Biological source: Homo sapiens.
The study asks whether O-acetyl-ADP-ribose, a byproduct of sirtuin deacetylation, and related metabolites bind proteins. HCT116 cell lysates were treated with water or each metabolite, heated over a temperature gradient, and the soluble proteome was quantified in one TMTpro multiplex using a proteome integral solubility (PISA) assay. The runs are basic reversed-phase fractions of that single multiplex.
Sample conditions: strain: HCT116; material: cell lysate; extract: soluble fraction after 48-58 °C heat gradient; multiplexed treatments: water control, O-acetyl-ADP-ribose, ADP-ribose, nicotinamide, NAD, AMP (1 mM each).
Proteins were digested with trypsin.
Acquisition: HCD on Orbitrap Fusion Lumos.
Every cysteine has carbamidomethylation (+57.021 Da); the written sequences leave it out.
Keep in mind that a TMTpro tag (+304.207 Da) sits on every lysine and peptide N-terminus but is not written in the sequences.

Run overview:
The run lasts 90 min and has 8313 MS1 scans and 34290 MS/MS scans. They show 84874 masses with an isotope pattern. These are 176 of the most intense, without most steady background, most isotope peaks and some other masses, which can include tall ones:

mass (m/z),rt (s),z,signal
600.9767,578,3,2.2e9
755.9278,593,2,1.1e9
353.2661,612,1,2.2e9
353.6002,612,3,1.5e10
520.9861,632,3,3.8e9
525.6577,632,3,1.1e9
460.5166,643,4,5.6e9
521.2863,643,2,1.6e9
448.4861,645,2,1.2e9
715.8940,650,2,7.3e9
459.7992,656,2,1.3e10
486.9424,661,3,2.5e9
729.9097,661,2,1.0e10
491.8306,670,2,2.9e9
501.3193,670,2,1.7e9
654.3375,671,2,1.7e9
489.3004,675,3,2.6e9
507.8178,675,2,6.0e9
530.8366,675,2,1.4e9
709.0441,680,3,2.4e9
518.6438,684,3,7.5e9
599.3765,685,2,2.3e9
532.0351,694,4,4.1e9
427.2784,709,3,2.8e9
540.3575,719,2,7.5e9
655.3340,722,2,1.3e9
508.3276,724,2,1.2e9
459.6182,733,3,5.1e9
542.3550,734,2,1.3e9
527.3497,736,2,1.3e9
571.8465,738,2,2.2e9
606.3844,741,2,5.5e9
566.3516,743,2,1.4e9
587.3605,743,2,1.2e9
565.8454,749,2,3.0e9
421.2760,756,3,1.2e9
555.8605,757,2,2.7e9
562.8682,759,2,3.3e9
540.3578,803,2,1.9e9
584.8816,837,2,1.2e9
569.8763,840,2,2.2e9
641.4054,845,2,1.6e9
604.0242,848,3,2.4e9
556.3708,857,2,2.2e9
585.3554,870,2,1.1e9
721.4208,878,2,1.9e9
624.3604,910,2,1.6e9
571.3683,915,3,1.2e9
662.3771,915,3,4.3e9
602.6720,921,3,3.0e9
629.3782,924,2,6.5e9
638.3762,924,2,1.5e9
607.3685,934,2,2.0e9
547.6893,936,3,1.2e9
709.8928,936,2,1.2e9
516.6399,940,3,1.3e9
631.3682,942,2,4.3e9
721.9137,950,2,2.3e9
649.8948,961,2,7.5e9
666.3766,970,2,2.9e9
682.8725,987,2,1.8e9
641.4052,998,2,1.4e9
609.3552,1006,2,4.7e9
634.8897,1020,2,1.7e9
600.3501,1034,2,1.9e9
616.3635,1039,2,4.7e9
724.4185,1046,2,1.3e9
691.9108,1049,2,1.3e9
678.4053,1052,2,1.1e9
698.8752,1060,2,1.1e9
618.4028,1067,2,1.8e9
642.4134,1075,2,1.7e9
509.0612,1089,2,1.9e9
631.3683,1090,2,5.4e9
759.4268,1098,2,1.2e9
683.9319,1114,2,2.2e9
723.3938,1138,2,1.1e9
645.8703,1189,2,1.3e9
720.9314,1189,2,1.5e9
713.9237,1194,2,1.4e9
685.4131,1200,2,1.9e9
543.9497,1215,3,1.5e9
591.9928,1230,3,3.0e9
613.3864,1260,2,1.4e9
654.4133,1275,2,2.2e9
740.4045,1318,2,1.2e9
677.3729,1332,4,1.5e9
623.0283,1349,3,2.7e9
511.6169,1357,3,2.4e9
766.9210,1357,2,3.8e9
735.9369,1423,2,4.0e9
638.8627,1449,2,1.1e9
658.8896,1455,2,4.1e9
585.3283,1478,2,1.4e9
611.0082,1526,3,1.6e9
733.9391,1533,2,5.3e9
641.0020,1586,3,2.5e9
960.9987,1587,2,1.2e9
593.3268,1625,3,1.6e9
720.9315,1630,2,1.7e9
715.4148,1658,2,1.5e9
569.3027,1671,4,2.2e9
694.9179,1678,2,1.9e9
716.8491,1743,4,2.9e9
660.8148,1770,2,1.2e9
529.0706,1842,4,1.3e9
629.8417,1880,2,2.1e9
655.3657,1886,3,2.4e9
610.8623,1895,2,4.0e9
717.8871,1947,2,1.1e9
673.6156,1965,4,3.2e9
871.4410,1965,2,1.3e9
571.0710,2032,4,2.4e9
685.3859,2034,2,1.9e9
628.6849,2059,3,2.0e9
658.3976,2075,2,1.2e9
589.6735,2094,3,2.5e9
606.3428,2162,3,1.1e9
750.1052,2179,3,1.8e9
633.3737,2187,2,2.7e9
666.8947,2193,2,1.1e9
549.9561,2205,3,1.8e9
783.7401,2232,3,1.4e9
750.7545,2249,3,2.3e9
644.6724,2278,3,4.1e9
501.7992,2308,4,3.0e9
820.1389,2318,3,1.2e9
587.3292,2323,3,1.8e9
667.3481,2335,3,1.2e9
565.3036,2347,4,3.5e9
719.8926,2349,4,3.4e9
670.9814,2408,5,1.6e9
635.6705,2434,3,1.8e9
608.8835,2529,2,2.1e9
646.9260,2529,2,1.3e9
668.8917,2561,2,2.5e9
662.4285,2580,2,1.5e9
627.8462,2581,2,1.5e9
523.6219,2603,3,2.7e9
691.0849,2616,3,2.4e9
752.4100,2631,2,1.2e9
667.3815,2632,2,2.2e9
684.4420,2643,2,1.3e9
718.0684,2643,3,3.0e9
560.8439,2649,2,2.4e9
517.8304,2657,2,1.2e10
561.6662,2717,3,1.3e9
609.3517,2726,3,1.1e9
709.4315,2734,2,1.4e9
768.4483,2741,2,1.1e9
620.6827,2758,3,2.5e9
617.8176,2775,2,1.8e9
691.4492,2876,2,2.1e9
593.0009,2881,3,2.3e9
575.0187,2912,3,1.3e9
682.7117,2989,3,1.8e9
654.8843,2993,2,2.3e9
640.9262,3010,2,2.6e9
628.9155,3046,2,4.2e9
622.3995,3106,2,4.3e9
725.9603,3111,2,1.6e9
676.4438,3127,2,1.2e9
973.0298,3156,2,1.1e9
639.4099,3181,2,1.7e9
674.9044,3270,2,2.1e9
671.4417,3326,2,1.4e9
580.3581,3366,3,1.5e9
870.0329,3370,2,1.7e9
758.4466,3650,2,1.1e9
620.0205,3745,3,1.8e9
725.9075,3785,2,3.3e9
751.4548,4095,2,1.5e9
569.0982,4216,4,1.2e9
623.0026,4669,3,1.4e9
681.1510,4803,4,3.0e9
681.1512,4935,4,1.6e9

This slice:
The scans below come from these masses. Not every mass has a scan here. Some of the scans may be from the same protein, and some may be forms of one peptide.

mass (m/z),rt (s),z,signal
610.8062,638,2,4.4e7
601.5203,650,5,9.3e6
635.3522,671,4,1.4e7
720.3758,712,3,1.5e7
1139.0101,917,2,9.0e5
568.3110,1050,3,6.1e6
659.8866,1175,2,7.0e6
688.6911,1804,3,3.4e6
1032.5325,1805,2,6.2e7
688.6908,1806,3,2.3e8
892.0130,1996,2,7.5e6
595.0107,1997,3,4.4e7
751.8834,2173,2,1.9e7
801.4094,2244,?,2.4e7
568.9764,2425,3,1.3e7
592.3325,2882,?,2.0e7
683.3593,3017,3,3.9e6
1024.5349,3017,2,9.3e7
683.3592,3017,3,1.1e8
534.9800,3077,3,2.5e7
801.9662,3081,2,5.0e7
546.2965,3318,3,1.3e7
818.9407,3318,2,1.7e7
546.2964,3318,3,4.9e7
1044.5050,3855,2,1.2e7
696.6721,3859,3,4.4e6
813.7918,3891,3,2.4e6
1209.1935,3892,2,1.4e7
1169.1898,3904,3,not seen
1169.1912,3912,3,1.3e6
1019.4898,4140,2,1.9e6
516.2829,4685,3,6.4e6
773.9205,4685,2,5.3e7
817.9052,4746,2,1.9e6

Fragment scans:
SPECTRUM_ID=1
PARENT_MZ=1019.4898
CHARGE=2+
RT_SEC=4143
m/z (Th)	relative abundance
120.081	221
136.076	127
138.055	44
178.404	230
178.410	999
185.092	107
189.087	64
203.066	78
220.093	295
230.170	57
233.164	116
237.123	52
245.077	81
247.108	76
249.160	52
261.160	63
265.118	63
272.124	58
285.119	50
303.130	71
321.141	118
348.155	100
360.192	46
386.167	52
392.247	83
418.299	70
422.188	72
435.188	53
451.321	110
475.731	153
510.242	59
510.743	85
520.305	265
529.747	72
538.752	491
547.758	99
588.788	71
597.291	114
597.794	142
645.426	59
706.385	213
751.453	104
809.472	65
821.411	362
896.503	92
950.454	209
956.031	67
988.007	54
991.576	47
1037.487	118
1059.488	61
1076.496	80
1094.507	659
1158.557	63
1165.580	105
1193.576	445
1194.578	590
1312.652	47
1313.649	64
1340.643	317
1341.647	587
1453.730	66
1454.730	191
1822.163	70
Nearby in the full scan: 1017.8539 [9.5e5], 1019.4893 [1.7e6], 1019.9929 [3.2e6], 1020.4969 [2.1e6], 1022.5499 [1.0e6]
Assigned peaks: 120.081: Imm-F; 136.076: Imm-Y; 203.066: y2-NH3; 220.093: y2; 303.130: y3-H2O; 321.141: y3; 392.247: b1; 422.188: y4; 520.305: b3; 706.385: b4; 821.411: b5; 950.454: b6; 1037.487: b7; 1076.496: b8-H2O; 1094.507: b8; 1165.580: a9; 1193.576: b9; 1194.578: b9 13C; 1312.652: a10; 1313.649: a10 13C; 1340.643: b10; 1453.730: b11
Best candidate: SGAWDESGVFIYTTSN [0.99]
Source protein: Coatomer subunit alpha (COPA, P53621)

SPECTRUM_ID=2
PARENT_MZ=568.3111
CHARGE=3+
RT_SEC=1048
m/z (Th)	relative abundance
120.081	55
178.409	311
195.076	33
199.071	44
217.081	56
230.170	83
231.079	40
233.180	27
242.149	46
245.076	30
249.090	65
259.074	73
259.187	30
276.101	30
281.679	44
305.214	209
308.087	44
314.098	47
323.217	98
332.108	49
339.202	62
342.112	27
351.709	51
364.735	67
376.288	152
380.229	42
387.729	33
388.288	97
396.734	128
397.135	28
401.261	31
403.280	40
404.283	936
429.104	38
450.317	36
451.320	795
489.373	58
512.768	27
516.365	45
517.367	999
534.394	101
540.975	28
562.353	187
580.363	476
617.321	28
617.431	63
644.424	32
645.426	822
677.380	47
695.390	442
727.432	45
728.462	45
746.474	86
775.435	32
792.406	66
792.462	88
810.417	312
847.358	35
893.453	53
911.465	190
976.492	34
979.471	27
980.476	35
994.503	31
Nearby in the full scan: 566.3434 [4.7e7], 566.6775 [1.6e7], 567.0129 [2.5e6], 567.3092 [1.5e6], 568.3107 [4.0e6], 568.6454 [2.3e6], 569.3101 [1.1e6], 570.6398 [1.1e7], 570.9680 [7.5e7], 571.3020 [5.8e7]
Assigned peaks: 199.071: internal-TD-H2O; 217.081: internal-TD; 231.079: internal-M[Oxidation]T-H2O; 242.149: internal-IQ; 245.076: internal-DE; 249.090: internal-M[Oxidation]T; 276.101: internal-QM[Oxidation]; 281.679: y2-H2O++; 305.214: whole tag; 314.098: internal-TDD-H2O; 332.108: internal-TDD; 376.288: a1; 404.283: b1; 451.320: y1; 489.373: a2; 517.367: b2; 562.353: y2-H2O; 580.363: y2; 617.431: a3; 645.426: b3; 677.380: y3-H2O; 695.390: y3; 728.462: b4-CH4SO; 775.435: b4-NH3; 792.406: y4-H2O; 792.462: b4; 810.417: y4; 893.453: y5-H2O; 911.465: y5; 994.503: y6-CH4SO
Best candidate: VIQM[Oxidation]TDDEK [0.99]
Source protein: Tryptophan--tRNA ligase, cytoplasmic (WARS1, P23381)

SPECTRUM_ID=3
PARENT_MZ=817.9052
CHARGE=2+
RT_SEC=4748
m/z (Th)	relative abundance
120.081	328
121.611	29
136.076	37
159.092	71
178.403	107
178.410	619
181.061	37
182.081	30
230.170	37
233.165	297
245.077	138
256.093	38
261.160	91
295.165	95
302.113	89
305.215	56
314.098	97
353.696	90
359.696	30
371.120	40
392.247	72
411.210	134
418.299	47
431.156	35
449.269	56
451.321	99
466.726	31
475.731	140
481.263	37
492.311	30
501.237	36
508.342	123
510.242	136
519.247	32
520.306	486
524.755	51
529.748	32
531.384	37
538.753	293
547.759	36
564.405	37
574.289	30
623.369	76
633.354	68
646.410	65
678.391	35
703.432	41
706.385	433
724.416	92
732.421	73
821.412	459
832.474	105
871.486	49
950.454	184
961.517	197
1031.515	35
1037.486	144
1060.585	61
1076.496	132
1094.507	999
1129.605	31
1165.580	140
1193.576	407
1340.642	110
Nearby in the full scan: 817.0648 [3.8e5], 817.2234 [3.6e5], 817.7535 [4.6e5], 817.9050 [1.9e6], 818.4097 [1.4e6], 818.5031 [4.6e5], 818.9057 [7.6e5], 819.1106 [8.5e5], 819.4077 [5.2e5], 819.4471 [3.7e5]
Against scan 1, the neutral mass is about 403.17 Da lighter. Recurring here: that scan's b3, b4, b5, b6, b7, b8, b9 and b10.
Assigned peaks: 120.081: Imm-F; 136.076: Imm-Y; 159.092: Imm-W; 182.081: y1; 233.165: internal-FI-CO; 245.077: internal-DE; 261.160: internal-FI; 295.165: y2; 302.113: internal-WD; 305.215: whole tag; 392.247: b1; 431.156: internal-WDE; 449.269: b2; 492.311: a3; 520.306: b3; 678.391: a4; 706.385: b4; 821.412: b5; 950.454: b6; 1037.486: b7; 1076.496: b8-H2O; 1094.507: b8; 1165.580: a9; 1193.576: b9; 1340.642: b10
Best candidate: SGAWDESGVFIY [0.99]
Source protein: Coatomer subunit alpha (COPA, P53621)

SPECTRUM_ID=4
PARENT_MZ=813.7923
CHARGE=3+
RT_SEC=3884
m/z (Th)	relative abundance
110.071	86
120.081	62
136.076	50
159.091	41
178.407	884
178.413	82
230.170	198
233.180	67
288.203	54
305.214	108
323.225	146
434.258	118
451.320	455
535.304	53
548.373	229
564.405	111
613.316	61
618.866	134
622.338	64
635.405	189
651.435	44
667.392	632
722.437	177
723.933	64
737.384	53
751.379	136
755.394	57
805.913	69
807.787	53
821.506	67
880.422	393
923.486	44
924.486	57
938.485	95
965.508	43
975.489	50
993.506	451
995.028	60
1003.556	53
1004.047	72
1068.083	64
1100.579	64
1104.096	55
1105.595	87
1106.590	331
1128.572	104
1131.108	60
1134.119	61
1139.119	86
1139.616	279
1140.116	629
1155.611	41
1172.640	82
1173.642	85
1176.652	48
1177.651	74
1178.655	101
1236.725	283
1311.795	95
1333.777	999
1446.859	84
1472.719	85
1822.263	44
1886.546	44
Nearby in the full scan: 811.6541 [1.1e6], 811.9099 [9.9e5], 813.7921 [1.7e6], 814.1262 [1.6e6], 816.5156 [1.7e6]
Assigned peaks: no assignments
Best candidate: no confident match

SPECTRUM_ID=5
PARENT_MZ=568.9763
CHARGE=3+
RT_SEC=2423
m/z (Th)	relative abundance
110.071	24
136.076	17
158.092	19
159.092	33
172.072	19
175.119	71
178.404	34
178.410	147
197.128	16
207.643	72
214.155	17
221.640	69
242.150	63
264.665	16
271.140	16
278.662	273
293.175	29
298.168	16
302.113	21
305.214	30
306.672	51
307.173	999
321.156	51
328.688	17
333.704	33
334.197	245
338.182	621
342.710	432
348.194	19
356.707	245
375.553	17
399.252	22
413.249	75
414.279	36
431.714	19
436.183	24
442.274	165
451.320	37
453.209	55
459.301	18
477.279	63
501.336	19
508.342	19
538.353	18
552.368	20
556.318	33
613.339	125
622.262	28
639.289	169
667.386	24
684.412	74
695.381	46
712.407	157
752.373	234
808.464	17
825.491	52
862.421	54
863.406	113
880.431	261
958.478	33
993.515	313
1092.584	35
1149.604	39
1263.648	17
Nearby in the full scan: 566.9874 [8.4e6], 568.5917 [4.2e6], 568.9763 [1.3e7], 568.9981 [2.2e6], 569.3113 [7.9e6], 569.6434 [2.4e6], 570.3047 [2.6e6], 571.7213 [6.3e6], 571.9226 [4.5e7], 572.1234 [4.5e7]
Assigned peaks: 110.071: Imm-H; 136.076: Imm-Y; 158.092: y1-NH3; 159.092: Imm-W; 172.072: internal-NG; 175.119: y1; 214.155: internal-IQ-CO; 221.640: b1++; 242.150: internal-IQ; 271.140: internal-NGV; 278.662: b2++; 298.168: b3-H2O++; 302.113: internal-WD; 305.214: whole tag; 307.173: b3++; 321.156: y2-NH3; 338.182: y2; 348.194: b4-NH3++; 356.707: b4++; 413.249: b5++; 414.279: a1; 431.714: y6-H2O++; 436.183: y3-NH3; 442.274: b1; 453.209: y3; 477.279: b6++; 556.318: b2; 613.339: b3; 622.262: y4-NH3; 639.289: y4; 684.412: a4; 695.381: b4-NH3; 712.407: b4; 752.373: y5; 808.464: b5-NH3; 825.491: b5; 862.421: y6-H2O; 863.406: y6-NH3; 880.431: y6; 993.515: y7; 1092.584: y8; 1149.604: y9; 1263.648: y10
Best candidate: HNGVIQLWDYR [0.99]
Source protein: Coatomer subunit alpha (COPA, P53621)

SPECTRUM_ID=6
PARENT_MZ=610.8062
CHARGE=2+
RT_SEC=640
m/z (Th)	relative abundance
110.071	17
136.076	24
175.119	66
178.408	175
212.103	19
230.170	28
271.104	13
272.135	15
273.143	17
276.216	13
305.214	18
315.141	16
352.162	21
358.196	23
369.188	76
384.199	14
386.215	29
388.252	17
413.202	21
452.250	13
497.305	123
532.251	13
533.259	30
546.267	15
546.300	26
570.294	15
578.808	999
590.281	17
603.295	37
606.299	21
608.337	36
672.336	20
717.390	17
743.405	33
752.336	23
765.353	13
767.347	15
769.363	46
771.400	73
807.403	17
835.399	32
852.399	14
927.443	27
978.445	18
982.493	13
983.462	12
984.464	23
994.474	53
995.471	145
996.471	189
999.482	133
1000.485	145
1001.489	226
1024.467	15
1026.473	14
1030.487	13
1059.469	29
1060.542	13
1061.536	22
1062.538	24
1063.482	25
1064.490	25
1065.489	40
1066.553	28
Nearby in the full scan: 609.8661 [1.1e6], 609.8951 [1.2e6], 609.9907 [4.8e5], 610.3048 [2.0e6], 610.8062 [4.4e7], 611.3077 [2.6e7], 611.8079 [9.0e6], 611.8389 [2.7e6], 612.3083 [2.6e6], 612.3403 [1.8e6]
Assigned peaks: 136.076: Imm-Y; 175.119: y1; 272.135: y2-NH3; 305.214: whole tag; 369.188: y3-NH3; 386.215: y3; 452.250: b1; 532.251: y4-NH3; 578.808: precursor-CH4SO++; 606.299: y5; 608.337: b3-CH4SO; 672.336: b3; 752.336: y6-NH3; 769.363: y6; 771.400: b4-CH4SO; 807.403: a4; 835.399: b4; 982.493: b6-CH4SO
Best candidate: M[Oxidation]YGYPNR [0.80]; else anything else [0.20]
Source protein: Coatomer subunit alpha (COPA, P53621), if the peptide is right

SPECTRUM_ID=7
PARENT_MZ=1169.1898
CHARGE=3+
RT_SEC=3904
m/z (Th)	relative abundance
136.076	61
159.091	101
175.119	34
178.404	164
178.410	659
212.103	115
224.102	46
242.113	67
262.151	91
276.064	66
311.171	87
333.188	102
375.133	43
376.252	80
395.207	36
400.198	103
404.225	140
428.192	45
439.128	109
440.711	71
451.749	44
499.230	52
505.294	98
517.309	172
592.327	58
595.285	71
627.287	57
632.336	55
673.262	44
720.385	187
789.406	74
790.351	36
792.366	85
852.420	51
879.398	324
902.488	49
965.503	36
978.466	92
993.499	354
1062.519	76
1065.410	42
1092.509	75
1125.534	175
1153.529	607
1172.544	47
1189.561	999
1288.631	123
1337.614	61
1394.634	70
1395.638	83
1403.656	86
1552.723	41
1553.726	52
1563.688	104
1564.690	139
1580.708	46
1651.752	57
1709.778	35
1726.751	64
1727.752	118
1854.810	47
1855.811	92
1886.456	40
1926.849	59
Assigned peaks: 136.076: Imm-Y; 159.091: Imm-W; 175.119: y1; 212.103: internal-PN; 224.102: internal-PSG-H2O; 242.113: internal-PSG; 262.151: y2; 276.064: internal-CD; 311.171: internal-VPN; 333.188: y3; 375.133: internal-CDV; 376.252: b1; 404.225: y4; 428.192: internal-PSGW; 439.128: internal-YCD; 499.230: internal-PSGWA; 505.294: b2; 517.309: y5; 592.327: b3; 595.285: y11++; 632.336: y6; 673.262: internal-PNVSCD; 720.385: b4; 792.366: y7; 879.398: y8; 965.503: a6; 978.466: y9; 993.499: b6; 1092.509: y10; 1125.534: a7; 1153.529: b7; 1172.544: y11-NH3; 1189.561: y11; 1288.631: y12; 1337.614: b9; 1394.634: b10; 1395.638: b10 13C; 1403.656: y13; 1552.723: a11; 1553.726: a11 13C; 1563.688: y14; 1564.690: y14 13C; 1580.708: b11; 1651.752: b12; 1726.751: y15; 1727.752: y15 13C; 1854.810: y17; 1855.811: y17 13C
Best candidate: AESQCLCPSGWAGAYCDVPNVSCDIAASR [0.99]
Source protein: Neurogenic locus notch homolog protein 2 (NOTCH2, Q04721)

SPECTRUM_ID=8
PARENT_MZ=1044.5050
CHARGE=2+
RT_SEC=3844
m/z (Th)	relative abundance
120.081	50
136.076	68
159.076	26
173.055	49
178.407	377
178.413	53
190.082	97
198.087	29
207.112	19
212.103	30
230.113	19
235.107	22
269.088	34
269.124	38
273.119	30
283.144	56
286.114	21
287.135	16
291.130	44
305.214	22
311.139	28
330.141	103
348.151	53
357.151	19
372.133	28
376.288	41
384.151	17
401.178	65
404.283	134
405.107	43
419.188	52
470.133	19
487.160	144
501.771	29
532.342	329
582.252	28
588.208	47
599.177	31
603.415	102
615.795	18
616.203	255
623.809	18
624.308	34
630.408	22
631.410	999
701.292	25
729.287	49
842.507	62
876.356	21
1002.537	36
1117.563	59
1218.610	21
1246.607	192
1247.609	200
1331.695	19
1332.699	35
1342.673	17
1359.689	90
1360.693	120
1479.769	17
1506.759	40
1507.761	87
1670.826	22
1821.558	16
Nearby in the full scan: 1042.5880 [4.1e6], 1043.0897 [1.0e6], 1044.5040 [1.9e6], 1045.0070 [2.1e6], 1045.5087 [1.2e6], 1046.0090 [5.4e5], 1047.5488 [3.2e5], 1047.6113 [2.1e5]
Assigned peaks: 120.081: Imm-F; 136.076: Imm-Y; 159.076: internal-GT; 173.055: y2-NH3; 190.082: y2; 207.112: internal-YA-CO; 212.103: internal-PN; 230.113: internal-AGT; 235.107: internal-YA; 273.119: y3-H2O; 283.144: internal-FY-CO; 287.135: internal-AGTG; 291.130: y3; 305.214: whole tag; 311.139: internal-FY; 330.141: y4-H2O; 348.151: y4; 372.133: internal-PNC; 376.288: a1; 401.178: y5-H2O; 404.283: b1; 405.107: internal-CDE; 419.188: y5; 487.160: internal-PNCD; 532.342: b2; 582.252: y6; 603.415: a3; 616.203: internal-PNCDE; 631.410: b3; 729.287: internal-PNCDEI; 842.507: b5; 1002.537: b6; 1117.563: b7; 1218.610: a8; 1246.607: b8; 1247.609: b8 13C; 1331.695: a9; 1342.673: b9-NH3; 1359.689: b9; 1360.693: b9 13C; 1506.759: b10
Best candidate: VQVPNCDEIFYAGTGN [0.99]
Source protein: Coatomer subunit alpha (COPA, P53621)

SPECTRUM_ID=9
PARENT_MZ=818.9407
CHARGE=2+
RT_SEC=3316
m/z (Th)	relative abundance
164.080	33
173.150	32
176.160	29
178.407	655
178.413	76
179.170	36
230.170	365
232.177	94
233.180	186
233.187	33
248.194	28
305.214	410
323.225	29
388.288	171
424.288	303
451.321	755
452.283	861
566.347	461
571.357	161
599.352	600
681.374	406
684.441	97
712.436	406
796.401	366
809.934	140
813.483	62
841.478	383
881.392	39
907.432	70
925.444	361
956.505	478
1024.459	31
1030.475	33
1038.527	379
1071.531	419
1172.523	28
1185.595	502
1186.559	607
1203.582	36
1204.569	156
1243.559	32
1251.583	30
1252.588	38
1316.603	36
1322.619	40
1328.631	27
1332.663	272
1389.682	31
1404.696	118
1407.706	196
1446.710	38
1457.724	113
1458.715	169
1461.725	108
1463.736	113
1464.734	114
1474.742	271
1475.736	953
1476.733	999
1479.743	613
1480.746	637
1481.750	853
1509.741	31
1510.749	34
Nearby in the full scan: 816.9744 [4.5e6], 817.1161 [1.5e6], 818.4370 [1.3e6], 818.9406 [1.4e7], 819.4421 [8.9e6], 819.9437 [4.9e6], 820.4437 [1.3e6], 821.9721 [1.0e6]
Assigned peaks: 305.214: whole tag; 424.288: a1; 451.321: y1; 452.283: b1; 566.347: y2; 571.357: a2; 599.352: b2; 681.374: y3; 684.441: a3; 712.436: b3; 796.401: y4; 809.934: precursor-H2O++; 813.483: a4; 841.478: b4; 907.432: y5-H2O; 925.444: y5; 956.505: b5; 1038.527: y6; 1071.531: b6; 1185.595: y7; 1186.559: b7
Best candidate: FFLEDDDK [0.99]
Source protein: Tryptophan--tRNA ligase, cytoplasmic (WARS1, P23381)

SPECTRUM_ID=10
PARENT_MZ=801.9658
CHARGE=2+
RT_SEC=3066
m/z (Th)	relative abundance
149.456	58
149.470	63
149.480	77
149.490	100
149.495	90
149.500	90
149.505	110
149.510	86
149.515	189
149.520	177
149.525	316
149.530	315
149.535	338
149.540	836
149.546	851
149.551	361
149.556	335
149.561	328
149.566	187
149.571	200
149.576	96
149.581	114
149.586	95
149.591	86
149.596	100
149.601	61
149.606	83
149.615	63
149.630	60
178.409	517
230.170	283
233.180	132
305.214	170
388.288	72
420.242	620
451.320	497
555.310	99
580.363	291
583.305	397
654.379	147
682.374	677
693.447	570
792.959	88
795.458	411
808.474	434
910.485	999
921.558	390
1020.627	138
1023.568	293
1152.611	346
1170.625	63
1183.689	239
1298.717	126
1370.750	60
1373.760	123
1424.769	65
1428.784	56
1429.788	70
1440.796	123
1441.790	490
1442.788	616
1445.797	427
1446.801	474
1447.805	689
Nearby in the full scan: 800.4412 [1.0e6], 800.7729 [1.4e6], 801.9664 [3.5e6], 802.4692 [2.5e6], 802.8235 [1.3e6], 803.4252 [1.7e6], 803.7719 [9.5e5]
Assigned peaks: 305.214: whole tag; 420.242: b1; 451.320: y1; 555.310: a2; 580.363: y2; 583.305: b2; 654.379: a3; 682.374: b3; 693.447: y3; 792.959: precursor-H2O++; 795.458: b4; 808.474: y4; 910.485: b5; 921.558: y5; 1020.627: y6; 1023.568: b6; 1152.611: b7; 1183.689: y7
Best candidate: DYVIDLEK [0.99]
Source protein: DNA replication complex GINS protein SLD5 (GINS4, Q9BRT9)

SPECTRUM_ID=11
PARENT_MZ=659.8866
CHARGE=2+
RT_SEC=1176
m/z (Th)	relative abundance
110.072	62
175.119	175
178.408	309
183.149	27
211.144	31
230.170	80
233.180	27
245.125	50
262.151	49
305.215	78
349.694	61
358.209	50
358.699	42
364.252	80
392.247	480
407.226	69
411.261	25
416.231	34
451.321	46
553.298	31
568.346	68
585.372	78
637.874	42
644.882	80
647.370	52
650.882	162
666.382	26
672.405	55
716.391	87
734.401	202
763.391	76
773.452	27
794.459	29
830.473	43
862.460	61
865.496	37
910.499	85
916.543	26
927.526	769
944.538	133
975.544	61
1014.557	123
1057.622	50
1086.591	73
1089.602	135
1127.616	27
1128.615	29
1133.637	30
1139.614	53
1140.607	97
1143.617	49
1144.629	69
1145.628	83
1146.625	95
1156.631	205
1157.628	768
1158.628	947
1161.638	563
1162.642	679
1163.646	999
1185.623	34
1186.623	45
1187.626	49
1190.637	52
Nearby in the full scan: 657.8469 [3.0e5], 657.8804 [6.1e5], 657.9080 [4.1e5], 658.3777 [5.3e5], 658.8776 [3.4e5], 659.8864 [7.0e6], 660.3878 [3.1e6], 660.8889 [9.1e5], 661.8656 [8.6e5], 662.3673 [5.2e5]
Assigned peaks: 175.119: y1; 245.125: y2-NH3; 262.151: y2; 305.215: whole tag; 358.209: y3-NH3; 364.252: a1; 392.247: b1; 407.226: y8-NH3++; 411.261: internal-SPLL; 553.298: internal-PGTSPL; 568.346: y5-NH3; 585.372: y5; 647.370: b4; 650.882: precursor-H2O++; 672.405: y6; 716.391: b5-H2O; 734.401: b5; 773.452: y7; 830.473: y8; 910.499: y9-NH3; 916.543: a7; 927.526: y9; 944.538: b7; 1057.622: b8
Best candidate: SPGTSPLLSR [0.99]
Source protein: La-related protein 6 (LARP6, Q9BRS8)

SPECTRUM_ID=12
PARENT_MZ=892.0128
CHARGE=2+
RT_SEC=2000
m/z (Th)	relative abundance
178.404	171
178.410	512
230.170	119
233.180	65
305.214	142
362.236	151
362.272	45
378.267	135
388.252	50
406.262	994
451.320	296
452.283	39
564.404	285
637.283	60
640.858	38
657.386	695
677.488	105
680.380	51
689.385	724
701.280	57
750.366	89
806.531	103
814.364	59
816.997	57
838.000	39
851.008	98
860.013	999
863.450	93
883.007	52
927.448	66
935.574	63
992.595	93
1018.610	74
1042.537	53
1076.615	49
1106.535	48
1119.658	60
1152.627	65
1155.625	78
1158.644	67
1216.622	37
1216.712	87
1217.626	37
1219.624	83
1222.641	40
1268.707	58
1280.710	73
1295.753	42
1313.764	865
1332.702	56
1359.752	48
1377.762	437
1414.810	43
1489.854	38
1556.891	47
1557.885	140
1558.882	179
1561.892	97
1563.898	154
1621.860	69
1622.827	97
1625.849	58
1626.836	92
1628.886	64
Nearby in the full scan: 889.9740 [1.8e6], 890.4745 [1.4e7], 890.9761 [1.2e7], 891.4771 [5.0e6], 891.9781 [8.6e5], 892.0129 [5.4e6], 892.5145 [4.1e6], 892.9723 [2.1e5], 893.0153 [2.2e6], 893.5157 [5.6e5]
Assigned peaks: 305.214: whole tag; 378.267: a1; 406.262: b1; 451.320: y1; 564.404: y2; 640.858: y8++; 657.386: y9-CH4SO++; 677.488: y3; 680.380: y9-H2O++; 689.385: y9++; 701.280: internal-PPTM[Oxidation]EE; 806.531: y4; 860.013: precursor-CH4SO++; 883.007: precursor-H2O++; 935.574: y5; 1018.610: y6-CH4SO; 1042.537: b7-CH4SO; 1106.535: b7; 1119.658: y7-CH4SO; 1155.625: b8-CH4SO; 1216.712: y8-CH4SO; 1219.624: b8; 1268.707: b9-CH4SO; 1280.710: y8; 1313.764: y9-CH4SO; 1332.702: b9; 1359.752: y9-H2O; 1377.762: y9
Best candidate: TPPTM[Oxidation]EEILK [0.99]
Source protein: NADH dehydrogenase [ubiquinone] 1 alpha subcomplex assembly factor 2 (NDUFAF2, Q8N183)

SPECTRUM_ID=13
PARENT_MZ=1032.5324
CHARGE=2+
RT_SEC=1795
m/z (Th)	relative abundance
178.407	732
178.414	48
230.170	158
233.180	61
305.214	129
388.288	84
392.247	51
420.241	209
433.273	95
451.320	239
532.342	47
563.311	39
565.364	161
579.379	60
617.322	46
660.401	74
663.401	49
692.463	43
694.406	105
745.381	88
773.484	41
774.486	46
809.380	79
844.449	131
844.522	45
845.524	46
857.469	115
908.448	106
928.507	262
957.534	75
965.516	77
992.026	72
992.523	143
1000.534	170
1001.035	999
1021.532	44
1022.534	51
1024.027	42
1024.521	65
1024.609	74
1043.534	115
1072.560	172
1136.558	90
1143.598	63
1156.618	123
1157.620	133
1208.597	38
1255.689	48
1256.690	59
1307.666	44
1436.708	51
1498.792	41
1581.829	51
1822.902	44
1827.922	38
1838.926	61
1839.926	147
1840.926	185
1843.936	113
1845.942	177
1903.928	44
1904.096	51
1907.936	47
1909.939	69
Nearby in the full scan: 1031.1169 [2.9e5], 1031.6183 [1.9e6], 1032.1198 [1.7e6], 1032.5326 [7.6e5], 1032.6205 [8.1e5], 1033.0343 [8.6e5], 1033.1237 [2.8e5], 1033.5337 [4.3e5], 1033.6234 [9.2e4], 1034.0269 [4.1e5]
Assigned peaks: 305.214: whole tag; 392.247: a1; 420.241: b1; 451.320: y1; 565.364: y2; 617.322: b3-CH4SO; 694.406: y3; 745.381: b4-CH4SO; 809.380: b4; 844.449: b5-CH4SO; 857.469: y4; 908.448: b5; 928.507: y5; 957.534: b6-CH4SO; 1000.534: precursor-CH4SO++; 1021.532: b6; 1022.534: b6 13C; 1024.027: precursor-NH3++; 1024.521: precursor-NH3++ 13C; 1043.534: y6; 1072.560: b7-CH4SO; 1136.558: b7; 1143.598: b8-CH4SO; 1156.618: y7; 1157.620: y7 13C; 1255.689: y8; 1256.690: y8 13C
Best candidate: DM[Oxidation]NQVLDAYENK [0.99]
Source protein: Tryptophan--tRNA ligase, cytoplasmic (WARS1, P23381)

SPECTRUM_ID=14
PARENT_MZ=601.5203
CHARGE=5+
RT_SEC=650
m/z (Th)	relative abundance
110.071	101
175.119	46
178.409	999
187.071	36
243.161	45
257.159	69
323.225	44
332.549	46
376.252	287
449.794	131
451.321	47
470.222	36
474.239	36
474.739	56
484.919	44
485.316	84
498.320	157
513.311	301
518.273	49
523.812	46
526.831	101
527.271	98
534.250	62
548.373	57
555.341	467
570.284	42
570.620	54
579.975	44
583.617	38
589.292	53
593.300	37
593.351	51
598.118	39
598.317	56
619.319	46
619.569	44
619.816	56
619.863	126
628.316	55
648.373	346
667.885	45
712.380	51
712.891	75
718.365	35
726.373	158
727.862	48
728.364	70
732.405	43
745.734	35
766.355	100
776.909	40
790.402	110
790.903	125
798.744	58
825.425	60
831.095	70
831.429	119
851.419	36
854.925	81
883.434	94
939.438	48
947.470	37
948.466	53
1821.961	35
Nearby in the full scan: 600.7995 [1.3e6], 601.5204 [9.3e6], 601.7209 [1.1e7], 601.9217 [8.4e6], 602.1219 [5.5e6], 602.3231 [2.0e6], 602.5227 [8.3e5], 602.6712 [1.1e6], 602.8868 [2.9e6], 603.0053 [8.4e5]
Assigned peaks: 110.071: Imm-H; 187.071: internal-EG; 257.159: b2++; 332.549: y6+++; 376.252: b1; 449.794: y5++; 451.321: y1; 485.316: a2; 498.320: y6++; 513.311: b2; 526.831: y7++; 527.271: b11+++; 548.373: y2; 555.341: y8++; 570.284: b12+++; 570.620: b12+++ 13C; 589.292: b13+++; 598.118: precursor-NH3^5; 598.317: precursor-NH3^5 13C; 619.863: y9++; 648.373: y10++; 712.891: y11++; 726.373: b10++; 790.402: b11++; 790.903: b11++ 13C; 798.744: y19+++; 831.095: y20+++; 831.429: y20+++ 13C; 854.925: b12++; 883.434: b13++; 939.438: b14-NH3++
Best candidate: AHPCLRPEGEQEGEGGPPPRPK [0.99]
Source protein: Zinc finger protein 579 (ZNF579, Q8NAF0)

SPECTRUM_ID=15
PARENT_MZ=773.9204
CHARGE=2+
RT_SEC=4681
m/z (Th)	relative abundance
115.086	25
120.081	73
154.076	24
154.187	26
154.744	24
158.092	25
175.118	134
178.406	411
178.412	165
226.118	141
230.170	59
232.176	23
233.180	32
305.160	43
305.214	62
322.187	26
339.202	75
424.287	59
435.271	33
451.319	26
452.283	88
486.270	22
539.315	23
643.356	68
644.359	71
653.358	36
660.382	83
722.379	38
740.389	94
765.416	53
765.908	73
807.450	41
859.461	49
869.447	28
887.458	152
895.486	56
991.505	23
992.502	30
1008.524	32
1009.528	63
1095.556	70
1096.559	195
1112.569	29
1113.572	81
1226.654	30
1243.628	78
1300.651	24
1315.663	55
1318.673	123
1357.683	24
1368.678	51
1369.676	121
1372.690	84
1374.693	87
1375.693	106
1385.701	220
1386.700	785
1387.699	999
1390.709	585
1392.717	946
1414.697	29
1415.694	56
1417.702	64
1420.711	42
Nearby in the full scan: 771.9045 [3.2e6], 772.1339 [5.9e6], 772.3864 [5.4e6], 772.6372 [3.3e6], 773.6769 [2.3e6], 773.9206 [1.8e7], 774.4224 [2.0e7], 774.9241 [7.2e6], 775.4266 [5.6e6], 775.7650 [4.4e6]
Assigned peaks: 120.081: Imm-F; 158.092: y1-NH3; 175.118: y1; 305.160: y2-NH3; 305.214: whole tag; 322.187: y2; 424.287: a1; 435.271: y3; 452.283: b1; 539.315: b2; 643.356: y5-NH3; 653.358: b3; 660.382: y5; 722.379: b4-H2O; 740.389: b4; 807.450: y6; 859.461: a5; 869.447: b5-H2O; 887.458: b5; 991.505: y8-NH3; 1008.524: y8; 1095.556: y9; 1112.569: b7
Best candidate: FSNSFPQIFR [0.99]
Source protein: Tryptophan--tRNA ligase, cytoplasmic (WARS1, P23381)

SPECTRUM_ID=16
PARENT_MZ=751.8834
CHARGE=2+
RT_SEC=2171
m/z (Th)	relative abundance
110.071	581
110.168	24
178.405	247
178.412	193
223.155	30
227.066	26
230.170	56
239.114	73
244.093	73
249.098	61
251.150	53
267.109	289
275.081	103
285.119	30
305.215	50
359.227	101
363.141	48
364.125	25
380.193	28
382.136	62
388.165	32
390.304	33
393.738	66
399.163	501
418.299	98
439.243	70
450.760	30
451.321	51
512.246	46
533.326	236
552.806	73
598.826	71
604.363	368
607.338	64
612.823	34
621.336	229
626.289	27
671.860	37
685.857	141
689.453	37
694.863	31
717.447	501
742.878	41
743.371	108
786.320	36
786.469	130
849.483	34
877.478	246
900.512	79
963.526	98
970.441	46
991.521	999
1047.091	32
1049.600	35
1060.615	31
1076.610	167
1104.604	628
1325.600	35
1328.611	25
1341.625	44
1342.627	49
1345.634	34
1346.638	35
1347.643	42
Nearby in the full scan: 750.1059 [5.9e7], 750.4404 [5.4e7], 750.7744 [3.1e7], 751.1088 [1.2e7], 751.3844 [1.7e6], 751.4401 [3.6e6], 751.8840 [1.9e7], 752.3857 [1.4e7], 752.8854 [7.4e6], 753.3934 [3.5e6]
Assigned peaks: 110.071: Imm-H; 223.155: internal-IH-CO; 239.114: internal-HE-CO; 244.093: y2-H2O; 249.098: internal-HE-H2O; 251.150: internal-IH; 267.109: internal-HE; 275.081: internal-CN; 305.215: whole tag; 380.193: internal-IHE; 382.136: y3-NH3; 388.165: internal-LCN; 390.304: a1; 399.163: y3; 418.299: b1; 512.246: y4; 533.326: b2; 604.363: b3; 612.823: b8-NH3++; 621.336: b8++; 626.289: y5; 685.857: b9++; 689.453: a4; 717.447: b4; 742.878: precursor-H2O++; 743.371: precursor-NH3++; 786.320: y6; 849.483: a5; 877.478: b5; 963.526: a6; 970.441: y8; 991.521: b6; 1076.610: a7; 1104.604: b7
Best candidate: LDALCNIHEN [0.99]
Source protein: Coatomer subunit alpha (COPA, P53621)

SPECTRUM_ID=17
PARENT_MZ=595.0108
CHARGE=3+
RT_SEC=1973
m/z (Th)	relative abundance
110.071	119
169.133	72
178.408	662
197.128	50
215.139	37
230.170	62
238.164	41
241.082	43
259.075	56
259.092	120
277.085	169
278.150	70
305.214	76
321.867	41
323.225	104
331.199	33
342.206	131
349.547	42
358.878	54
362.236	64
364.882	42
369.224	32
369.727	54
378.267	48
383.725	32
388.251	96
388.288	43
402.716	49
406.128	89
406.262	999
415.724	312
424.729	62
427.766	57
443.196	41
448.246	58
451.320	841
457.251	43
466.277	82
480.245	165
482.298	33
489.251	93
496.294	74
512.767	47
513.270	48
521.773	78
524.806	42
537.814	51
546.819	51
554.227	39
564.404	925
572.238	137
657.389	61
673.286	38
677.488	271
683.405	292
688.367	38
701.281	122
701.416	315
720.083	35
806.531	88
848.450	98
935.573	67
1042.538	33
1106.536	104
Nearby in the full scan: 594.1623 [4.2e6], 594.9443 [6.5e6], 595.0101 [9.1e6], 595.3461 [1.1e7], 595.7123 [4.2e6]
The same neutral mass as scan 12, in a different charge state and at about the same time. Shared peaks include that scan's b1, b7, y1, y2, y3, y4 and y5.
Assigned peaks: 241.082: internal-EE-H2O; 259.075: internal-M[Oxidation]E-H2O; 259.092: internal-EE; 277.085: internal-M[Oxidation]E; 305.214: whole tag; 378.267: a1; 406.128: internal-M[Oxidation]EE; 406.262: b1; 443.196: internal-PPTM[Oxidation]; 451.320: y1; 564.404: y2; 572.238: internal-PPTM[Oxidation]E; 677.488: y3; 683.405: b4-H2O; 701.281: internal-PPTM[Oxidation]EE; 701.416: b4; 806.531: y4; 848.450: b5; 935.573: y5; 1042.538: b7-CH4SO; 1106.536: b7
Best candidate: TPPTM[Oxidation]EEILK [0.99]
Source protein: NADH dehydrogenase [ubiquinone] 1 alpha subcomplex assembly factor 2 (NDUFAF2, Q8N183)

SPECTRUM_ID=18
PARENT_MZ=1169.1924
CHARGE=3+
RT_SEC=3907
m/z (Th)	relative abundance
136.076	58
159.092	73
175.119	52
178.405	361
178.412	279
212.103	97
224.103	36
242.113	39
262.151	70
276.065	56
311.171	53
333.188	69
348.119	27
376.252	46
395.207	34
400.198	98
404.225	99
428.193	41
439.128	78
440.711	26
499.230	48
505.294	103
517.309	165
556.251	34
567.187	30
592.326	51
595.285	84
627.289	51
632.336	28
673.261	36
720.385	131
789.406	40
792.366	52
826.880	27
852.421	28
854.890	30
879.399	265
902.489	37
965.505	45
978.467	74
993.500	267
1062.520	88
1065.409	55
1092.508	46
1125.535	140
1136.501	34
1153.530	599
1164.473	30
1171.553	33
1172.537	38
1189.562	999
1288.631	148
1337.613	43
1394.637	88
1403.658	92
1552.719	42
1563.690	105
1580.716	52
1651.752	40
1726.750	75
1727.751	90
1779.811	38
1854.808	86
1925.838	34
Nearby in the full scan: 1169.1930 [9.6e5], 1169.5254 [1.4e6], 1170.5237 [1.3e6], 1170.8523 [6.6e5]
Same precursor as scan 7 and at about the same time. Shared peaks include scan 7's y10, y11, y11++, y12, y13, y14, y15 and y17.
Assigned peaks: 136.076: Imm-Y; 159.092: Imm-W; 175.119: y1; 212.103: internal-PN; 224.103: internal-PSG-H2O; 242.113: internal-PSG; 262.151: y2; 276.065: internal-CD; 311.171: internal-VPN; 333.188: y3; 376.252: b1; 404.225: y4; 428.193: internal-PSGW; 439.128: internal-YCD; 499.230: internal-PSGWA; 505.294: b2; 517.309: y5; 556.251: internal-PSGWAG; 592.326: b3; 595.285: y11++; 632.336: y6; 673.261: internal-PNVSCD; 720.385: b4; 792.366: y7; 879.399: y8; 965.505: a6; 978.467: y9; 993.500: b6; 1092.508: y10; 1125.535: a7; 1136.501: b7-NH3; 1153.530: b7; 1171.553: y11-H2O; 1172.537: y11-NH3; 1189.562: y11; 1288.631: y12; 1337.613: b9; 1394.637: b10; 1403.658: y13; 1552.719: a11; 1563.690: y14; 1580.716: b11; 1651.752: b12; 1726.750: y15; 1727.751: y15 13C; 1779.811: b14; 1854.808: y17; 1925.838: y18
Best candidate: AESQCLCPSGWAGAYCDVPNVSCDIAASR [0.99]
Source protein: Neurogenic locus notch homolog protein 2 (NOTCH2, Q04721)

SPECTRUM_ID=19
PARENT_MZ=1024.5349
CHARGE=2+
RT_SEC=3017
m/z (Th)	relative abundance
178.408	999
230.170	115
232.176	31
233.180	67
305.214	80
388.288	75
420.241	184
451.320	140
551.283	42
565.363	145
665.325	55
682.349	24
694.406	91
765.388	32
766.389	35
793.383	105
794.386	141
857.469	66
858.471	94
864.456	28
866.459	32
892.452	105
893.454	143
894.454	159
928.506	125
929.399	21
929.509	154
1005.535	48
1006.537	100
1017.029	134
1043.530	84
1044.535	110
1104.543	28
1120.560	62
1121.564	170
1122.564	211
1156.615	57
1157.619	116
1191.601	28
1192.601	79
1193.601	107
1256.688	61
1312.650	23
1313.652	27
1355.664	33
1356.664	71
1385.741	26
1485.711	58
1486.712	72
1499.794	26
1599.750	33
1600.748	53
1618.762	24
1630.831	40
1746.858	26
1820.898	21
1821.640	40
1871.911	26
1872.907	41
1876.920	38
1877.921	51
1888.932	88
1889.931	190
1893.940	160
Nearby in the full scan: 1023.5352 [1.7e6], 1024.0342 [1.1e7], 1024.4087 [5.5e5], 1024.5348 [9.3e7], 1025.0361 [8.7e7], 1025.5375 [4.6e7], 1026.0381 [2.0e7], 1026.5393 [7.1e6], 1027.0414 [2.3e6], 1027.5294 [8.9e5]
Relative to scan 13, this peptide measures about 15.99 Da lighter. The peaks in common include that scan's b1, y1, y2, y3, y4, y5, y6 and y7. Shifted by that mass: that scan's b4 to 793.383, b5 to 892.452, b6 to 1005.535, b7 to 1120.560.
Assigned peaks: 305.214: whole tag; 420.241: b1; 451.320: y1; 551.283: b2; 565.363: y2; 665.325: b3; 694.406: y3; 765.388: a4; 793.383: b4; 857.469: y4; 864.456: a5; 892.452: b5; 928.506: y5; 1005.535: b6; 1043.530: y6; 1120.560: b7; 1156.615: y7; 1191.601: b8
Best candidate: DMNQVLDAYENK [0.99]
Source protein: Tryptophan--tRNA ligase, cytoplasmic (WARS1, P23381)

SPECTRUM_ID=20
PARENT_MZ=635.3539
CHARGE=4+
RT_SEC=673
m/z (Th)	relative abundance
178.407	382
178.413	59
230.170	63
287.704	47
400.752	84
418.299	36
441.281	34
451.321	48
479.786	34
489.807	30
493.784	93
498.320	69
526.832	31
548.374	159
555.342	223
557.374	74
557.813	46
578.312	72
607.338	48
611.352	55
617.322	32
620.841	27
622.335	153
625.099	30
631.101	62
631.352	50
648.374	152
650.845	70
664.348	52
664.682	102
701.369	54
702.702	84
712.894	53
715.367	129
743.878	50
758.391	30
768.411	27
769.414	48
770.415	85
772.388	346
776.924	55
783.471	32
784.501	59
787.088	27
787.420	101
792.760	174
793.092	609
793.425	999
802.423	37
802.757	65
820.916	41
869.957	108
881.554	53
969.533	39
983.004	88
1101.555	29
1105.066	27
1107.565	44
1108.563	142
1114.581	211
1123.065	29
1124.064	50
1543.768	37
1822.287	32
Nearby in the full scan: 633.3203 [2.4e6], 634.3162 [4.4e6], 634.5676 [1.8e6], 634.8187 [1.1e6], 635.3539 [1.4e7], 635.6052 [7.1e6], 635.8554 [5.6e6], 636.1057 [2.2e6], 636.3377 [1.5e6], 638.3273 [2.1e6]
Compared with scan 14, the neutral mass is about 465.18 Da lighter. Shared peaks include scan 14's y1, y2, y6++, y7++, y8++, y10++ and y11++. Moved by the same mass, divided by the ion's charge: that scan's b10++ to 493.784 (b6++ here), b11++ to 557.813 (b7++ here), b12++ to 622.335 (b8++ here), b13++ to 650.845 (b9++ here).
Assigned peaks: 287.704: b2++; 400.752: b4++; 418.299: b1; 441.281: y5-NH3++; 451.321: y1; 489.807: y6-NH3++; 493.784: b6++; 498.320: y6++; 526.832: y7++; 548.374: y2; 555.342: y8++; 557.374: b2-NH3; 557.813: b7++; 611.352: y9-NH3++; 622.335: b8++; 631.101: precursor-NH3++++; 631.352: precursor-NH3++++ 13C; 648.374: y10++; 650.845: b9++; 664.348: b16+++; 664.682: b16+++ 13C; 712.894: y11++; 715.367: b10++; 743.878: b11++; 768.411: y12-NH3++; 772.388: b12++; 776.924: y12++; 783.471: b4-NH3; 784.501: y4-NH3; 820.916: b13++; 869.957: y14++; 881.554: y5-NH3; 969.533: b6-NH3; 983.004: y16++; 1543.768: b12
Best candidate: LRPEGEQEGEGGPPPRPK [0.99]
Source protein: Zinc finger protein 579 (ZNF579, Q8NAF0)

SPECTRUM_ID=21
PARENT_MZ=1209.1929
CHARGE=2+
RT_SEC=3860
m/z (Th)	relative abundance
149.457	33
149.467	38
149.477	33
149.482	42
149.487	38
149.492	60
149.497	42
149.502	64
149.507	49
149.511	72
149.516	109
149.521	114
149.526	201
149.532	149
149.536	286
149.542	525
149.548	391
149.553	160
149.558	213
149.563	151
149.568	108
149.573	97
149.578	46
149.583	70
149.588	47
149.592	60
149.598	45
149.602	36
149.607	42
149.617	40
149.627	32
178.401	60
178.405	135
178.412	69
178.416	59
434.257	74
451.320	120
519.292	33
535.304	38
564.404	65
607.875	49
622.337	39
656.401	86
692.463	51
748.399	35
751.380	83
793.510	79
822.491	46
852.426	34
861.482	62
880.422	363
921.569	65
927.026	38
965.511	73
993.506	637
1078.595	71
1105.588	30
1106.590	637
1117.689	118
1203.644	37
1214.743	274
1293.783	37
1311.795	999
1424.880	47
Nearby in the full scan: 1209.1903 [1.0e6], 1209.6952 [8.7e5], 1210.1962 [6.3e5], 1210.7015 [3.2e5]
Assigned peaks: 434.257: b1; 451.320: y1; 519.292: internal-PPPVQ; 535.304: b2; 564.404: y2; 607.875: y8++; 622.337: b3; 656.401: y9++; 692.463: y3; 751.380: b4; 793.510: y4; 852.426: a5; 880.422: b5; 921.569: y5; 965.511: a6; 993.506: b6; 1078.595: a7; 1106.590: b7; 1117.689: y7; 1203.644: b8; 1214.743: y8; 1293.783: y9-H2O; 1311.795: y9; 1424.880: y10
Best candidate: ETSEELLPPPVQTQIK [0.99]
Source protein: NADH dehydrogenase [ubiquinone] 1 alpha subcomplex assembly factor 2 (NDUFAF2, Q8N183)

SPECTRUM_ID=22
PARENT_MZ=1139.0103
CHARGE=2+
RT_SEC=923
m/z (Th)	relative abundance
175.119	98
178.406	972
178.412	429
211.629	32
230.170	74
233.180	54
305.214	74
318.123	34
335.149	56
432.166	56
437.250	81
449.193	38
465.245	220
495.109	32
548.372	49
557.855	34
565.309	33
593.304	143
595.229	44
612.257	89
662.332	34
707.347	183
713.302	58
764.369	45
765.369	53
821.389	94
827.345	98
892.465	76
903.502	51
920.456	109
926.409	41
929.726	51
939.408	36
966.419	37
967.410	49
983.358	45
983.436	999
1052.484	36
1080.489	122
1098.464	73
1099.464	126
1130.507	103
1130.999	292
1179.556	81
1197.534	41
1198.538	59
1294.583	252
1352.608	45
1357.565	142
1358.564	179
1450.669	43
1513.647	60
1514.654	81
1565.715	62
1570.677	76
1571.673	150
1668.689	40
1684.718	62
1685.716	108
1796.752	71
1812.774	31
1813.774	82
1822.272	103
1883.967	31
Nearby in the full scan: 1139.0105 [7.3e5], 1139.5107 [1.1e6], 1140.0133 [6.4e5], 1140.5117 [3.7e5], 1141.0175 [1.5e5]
Assigned peaks: 175.119: y1; 305.214: whole tag; 318.123: y2-NH3; 335.149: y2; 432.166: y3-NH3; 437.250: a1; 449.193: y3; 465.245: b1; 565.309: a2; 593.304: b2; 595.229: y4-NH3; 612.257: y4; 707.347: b3; 713.302: y5; 764.369: b4; 821.389: b5; 827.345: y6; 892.465: a6; 920.456: b6; 926.409: y7; 966.419: y8-NH3; 983.436: y8; 1080.489: b7; 1098.464: y9; 1130.507: precursor-NH3++; 1179.556: b8; 1197.534: y10; 1198.538: y10 13C; 1294.583: b9; 1357.565: y11; 1358.564: y11 13C; 1450.669: b11; 1513.647: y13; 1514.654: y13 13C; 1570.677: y14; 1684.718: y15; 1685.716: y15 13C; 1812.774: y16
Best candidate: CQNGGVCVDGVNTYNCR [0.99]
Source protein: Neurogenic locus notch homolog protein 2 (NOTCH2, Q04721)

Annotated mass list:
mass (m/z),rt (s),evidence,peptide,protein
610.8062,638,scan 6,M[Oxidation]YGYPNR (uncertain),"COPA, if the peptide is right"
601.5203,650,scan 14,AHPCLRPEGEQEGEGGPPPRPK,ZNF579
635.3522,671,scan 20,LRPEGEQEGEGGPPPRPK,ZNF579
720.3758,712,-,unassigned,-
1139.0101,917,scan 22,CQNGGVCVDGVNTYNCR,NOTCH2
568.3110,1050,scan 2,VIQM[Oxidation]TDDEK,WARS1
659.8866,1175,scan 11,SPGTSPLLSR,LARP6
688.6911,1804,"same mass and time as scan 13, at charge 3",DM[Oxidation]NQVLDAYENK,WARS1
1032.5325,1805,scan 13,DM[Oxidation]NQVLDAYENK,WARS1
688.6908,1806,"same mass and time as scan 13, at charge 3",DM[Oxidation]NQVLDAYENK,WARS1
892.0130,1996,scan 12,TPPTM[Oxidation]EEILK,NDUFAF2
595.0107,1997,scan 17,TPPTM[Oxidation]EEILK,NDUFAF2
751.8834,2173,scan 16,LDALCNIHEN,COPA
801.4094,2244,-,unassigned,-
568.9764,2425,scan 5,HNGVIQLWDYR,COPA
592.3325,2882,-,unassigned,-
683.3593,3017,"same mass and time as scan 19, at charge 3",DMNQVLDAYENK,WARS1
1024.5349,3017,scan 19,DMNQVLDAYENK,WARS1
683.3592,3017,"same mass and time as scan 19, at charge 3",DMNQVLDAYENK,WARS1
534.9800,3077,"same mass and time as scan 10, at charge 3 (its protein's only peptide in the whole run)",DYVIDLEK,GINS4 (rests on one peptide)
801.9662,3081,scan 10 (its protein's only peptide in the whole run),DYVIDLEK,GINS4 (rests on one peptide)
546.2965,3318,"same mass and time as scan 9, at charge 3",FFLEDDDK,WARS1
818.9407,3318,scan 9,FFLEDDDK,WARS1
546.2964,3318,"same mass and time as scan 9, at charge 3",FFLEDDDK,WARS1
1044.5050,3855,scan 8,VQVPNCDEIFYAGTGN,COPA
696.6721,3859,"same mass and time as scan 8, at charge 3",VQVPNCDEIFYAGTGN,COPA
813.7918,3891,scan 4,unassigned,-
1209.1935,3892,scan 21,ETSEELLPPPVQTQIK,NDUFAF2
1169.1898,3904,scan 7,AESQCLCPSGWAGAYCDVPNVSCDIAASR,NOTCH2
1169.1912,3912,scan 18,AESQCLCPSGWAGAYCDVPNVSCDIAASR,NOTCH2
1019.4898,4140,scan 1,SGAWDESGVFIYTTSN,COPA
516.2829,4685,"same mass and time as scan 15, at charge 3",FSNSFPQIFR,WARS1
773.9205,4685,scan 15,FSNSFPQIFR,WARS1
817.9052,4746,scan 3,SGAWDESGVFIY,COPA

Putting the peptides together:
- Scans 1, 3, 5, 8 and 16: 5 peptides of Coatomer subunit alpha (COPA, P53621). These scans cover residues 29-39, 448-463, 518-527 and 532-547 of its 1224 residues. Scan 6 may belong here too.
- Scans 2, 9, 13, 15 and 19: 4 peptides of Tryptophan--tRNA ligase, cytoplasmic (WARS1, P23381). These scans cover residues 142-153, 192-200, 289-298 and 405-412 of its 471 residues.
- Scans 7, 18 and 22: 2 peptides of Neurogenic locus notch homolog protein 2 (NOTCH2, Q04721). These scans cover residues 269-285 and 1083-1111 of its 2471 residues.
- Scans 12, 17 and 21: 2 peptides of NADH dehydrogenase [ubiquinone] 1 alpha subcomplex assembly factor 2 (NDUFAF2, Q8N183). These scans cover residues 81-90 and 115-130 of its 169 residues.
- Scans 14 and 20: 2 peptides of Zinc finger protein 579 (ZNF579, Q8NAF0). These scans cover residues 247-268 of its 562 residues.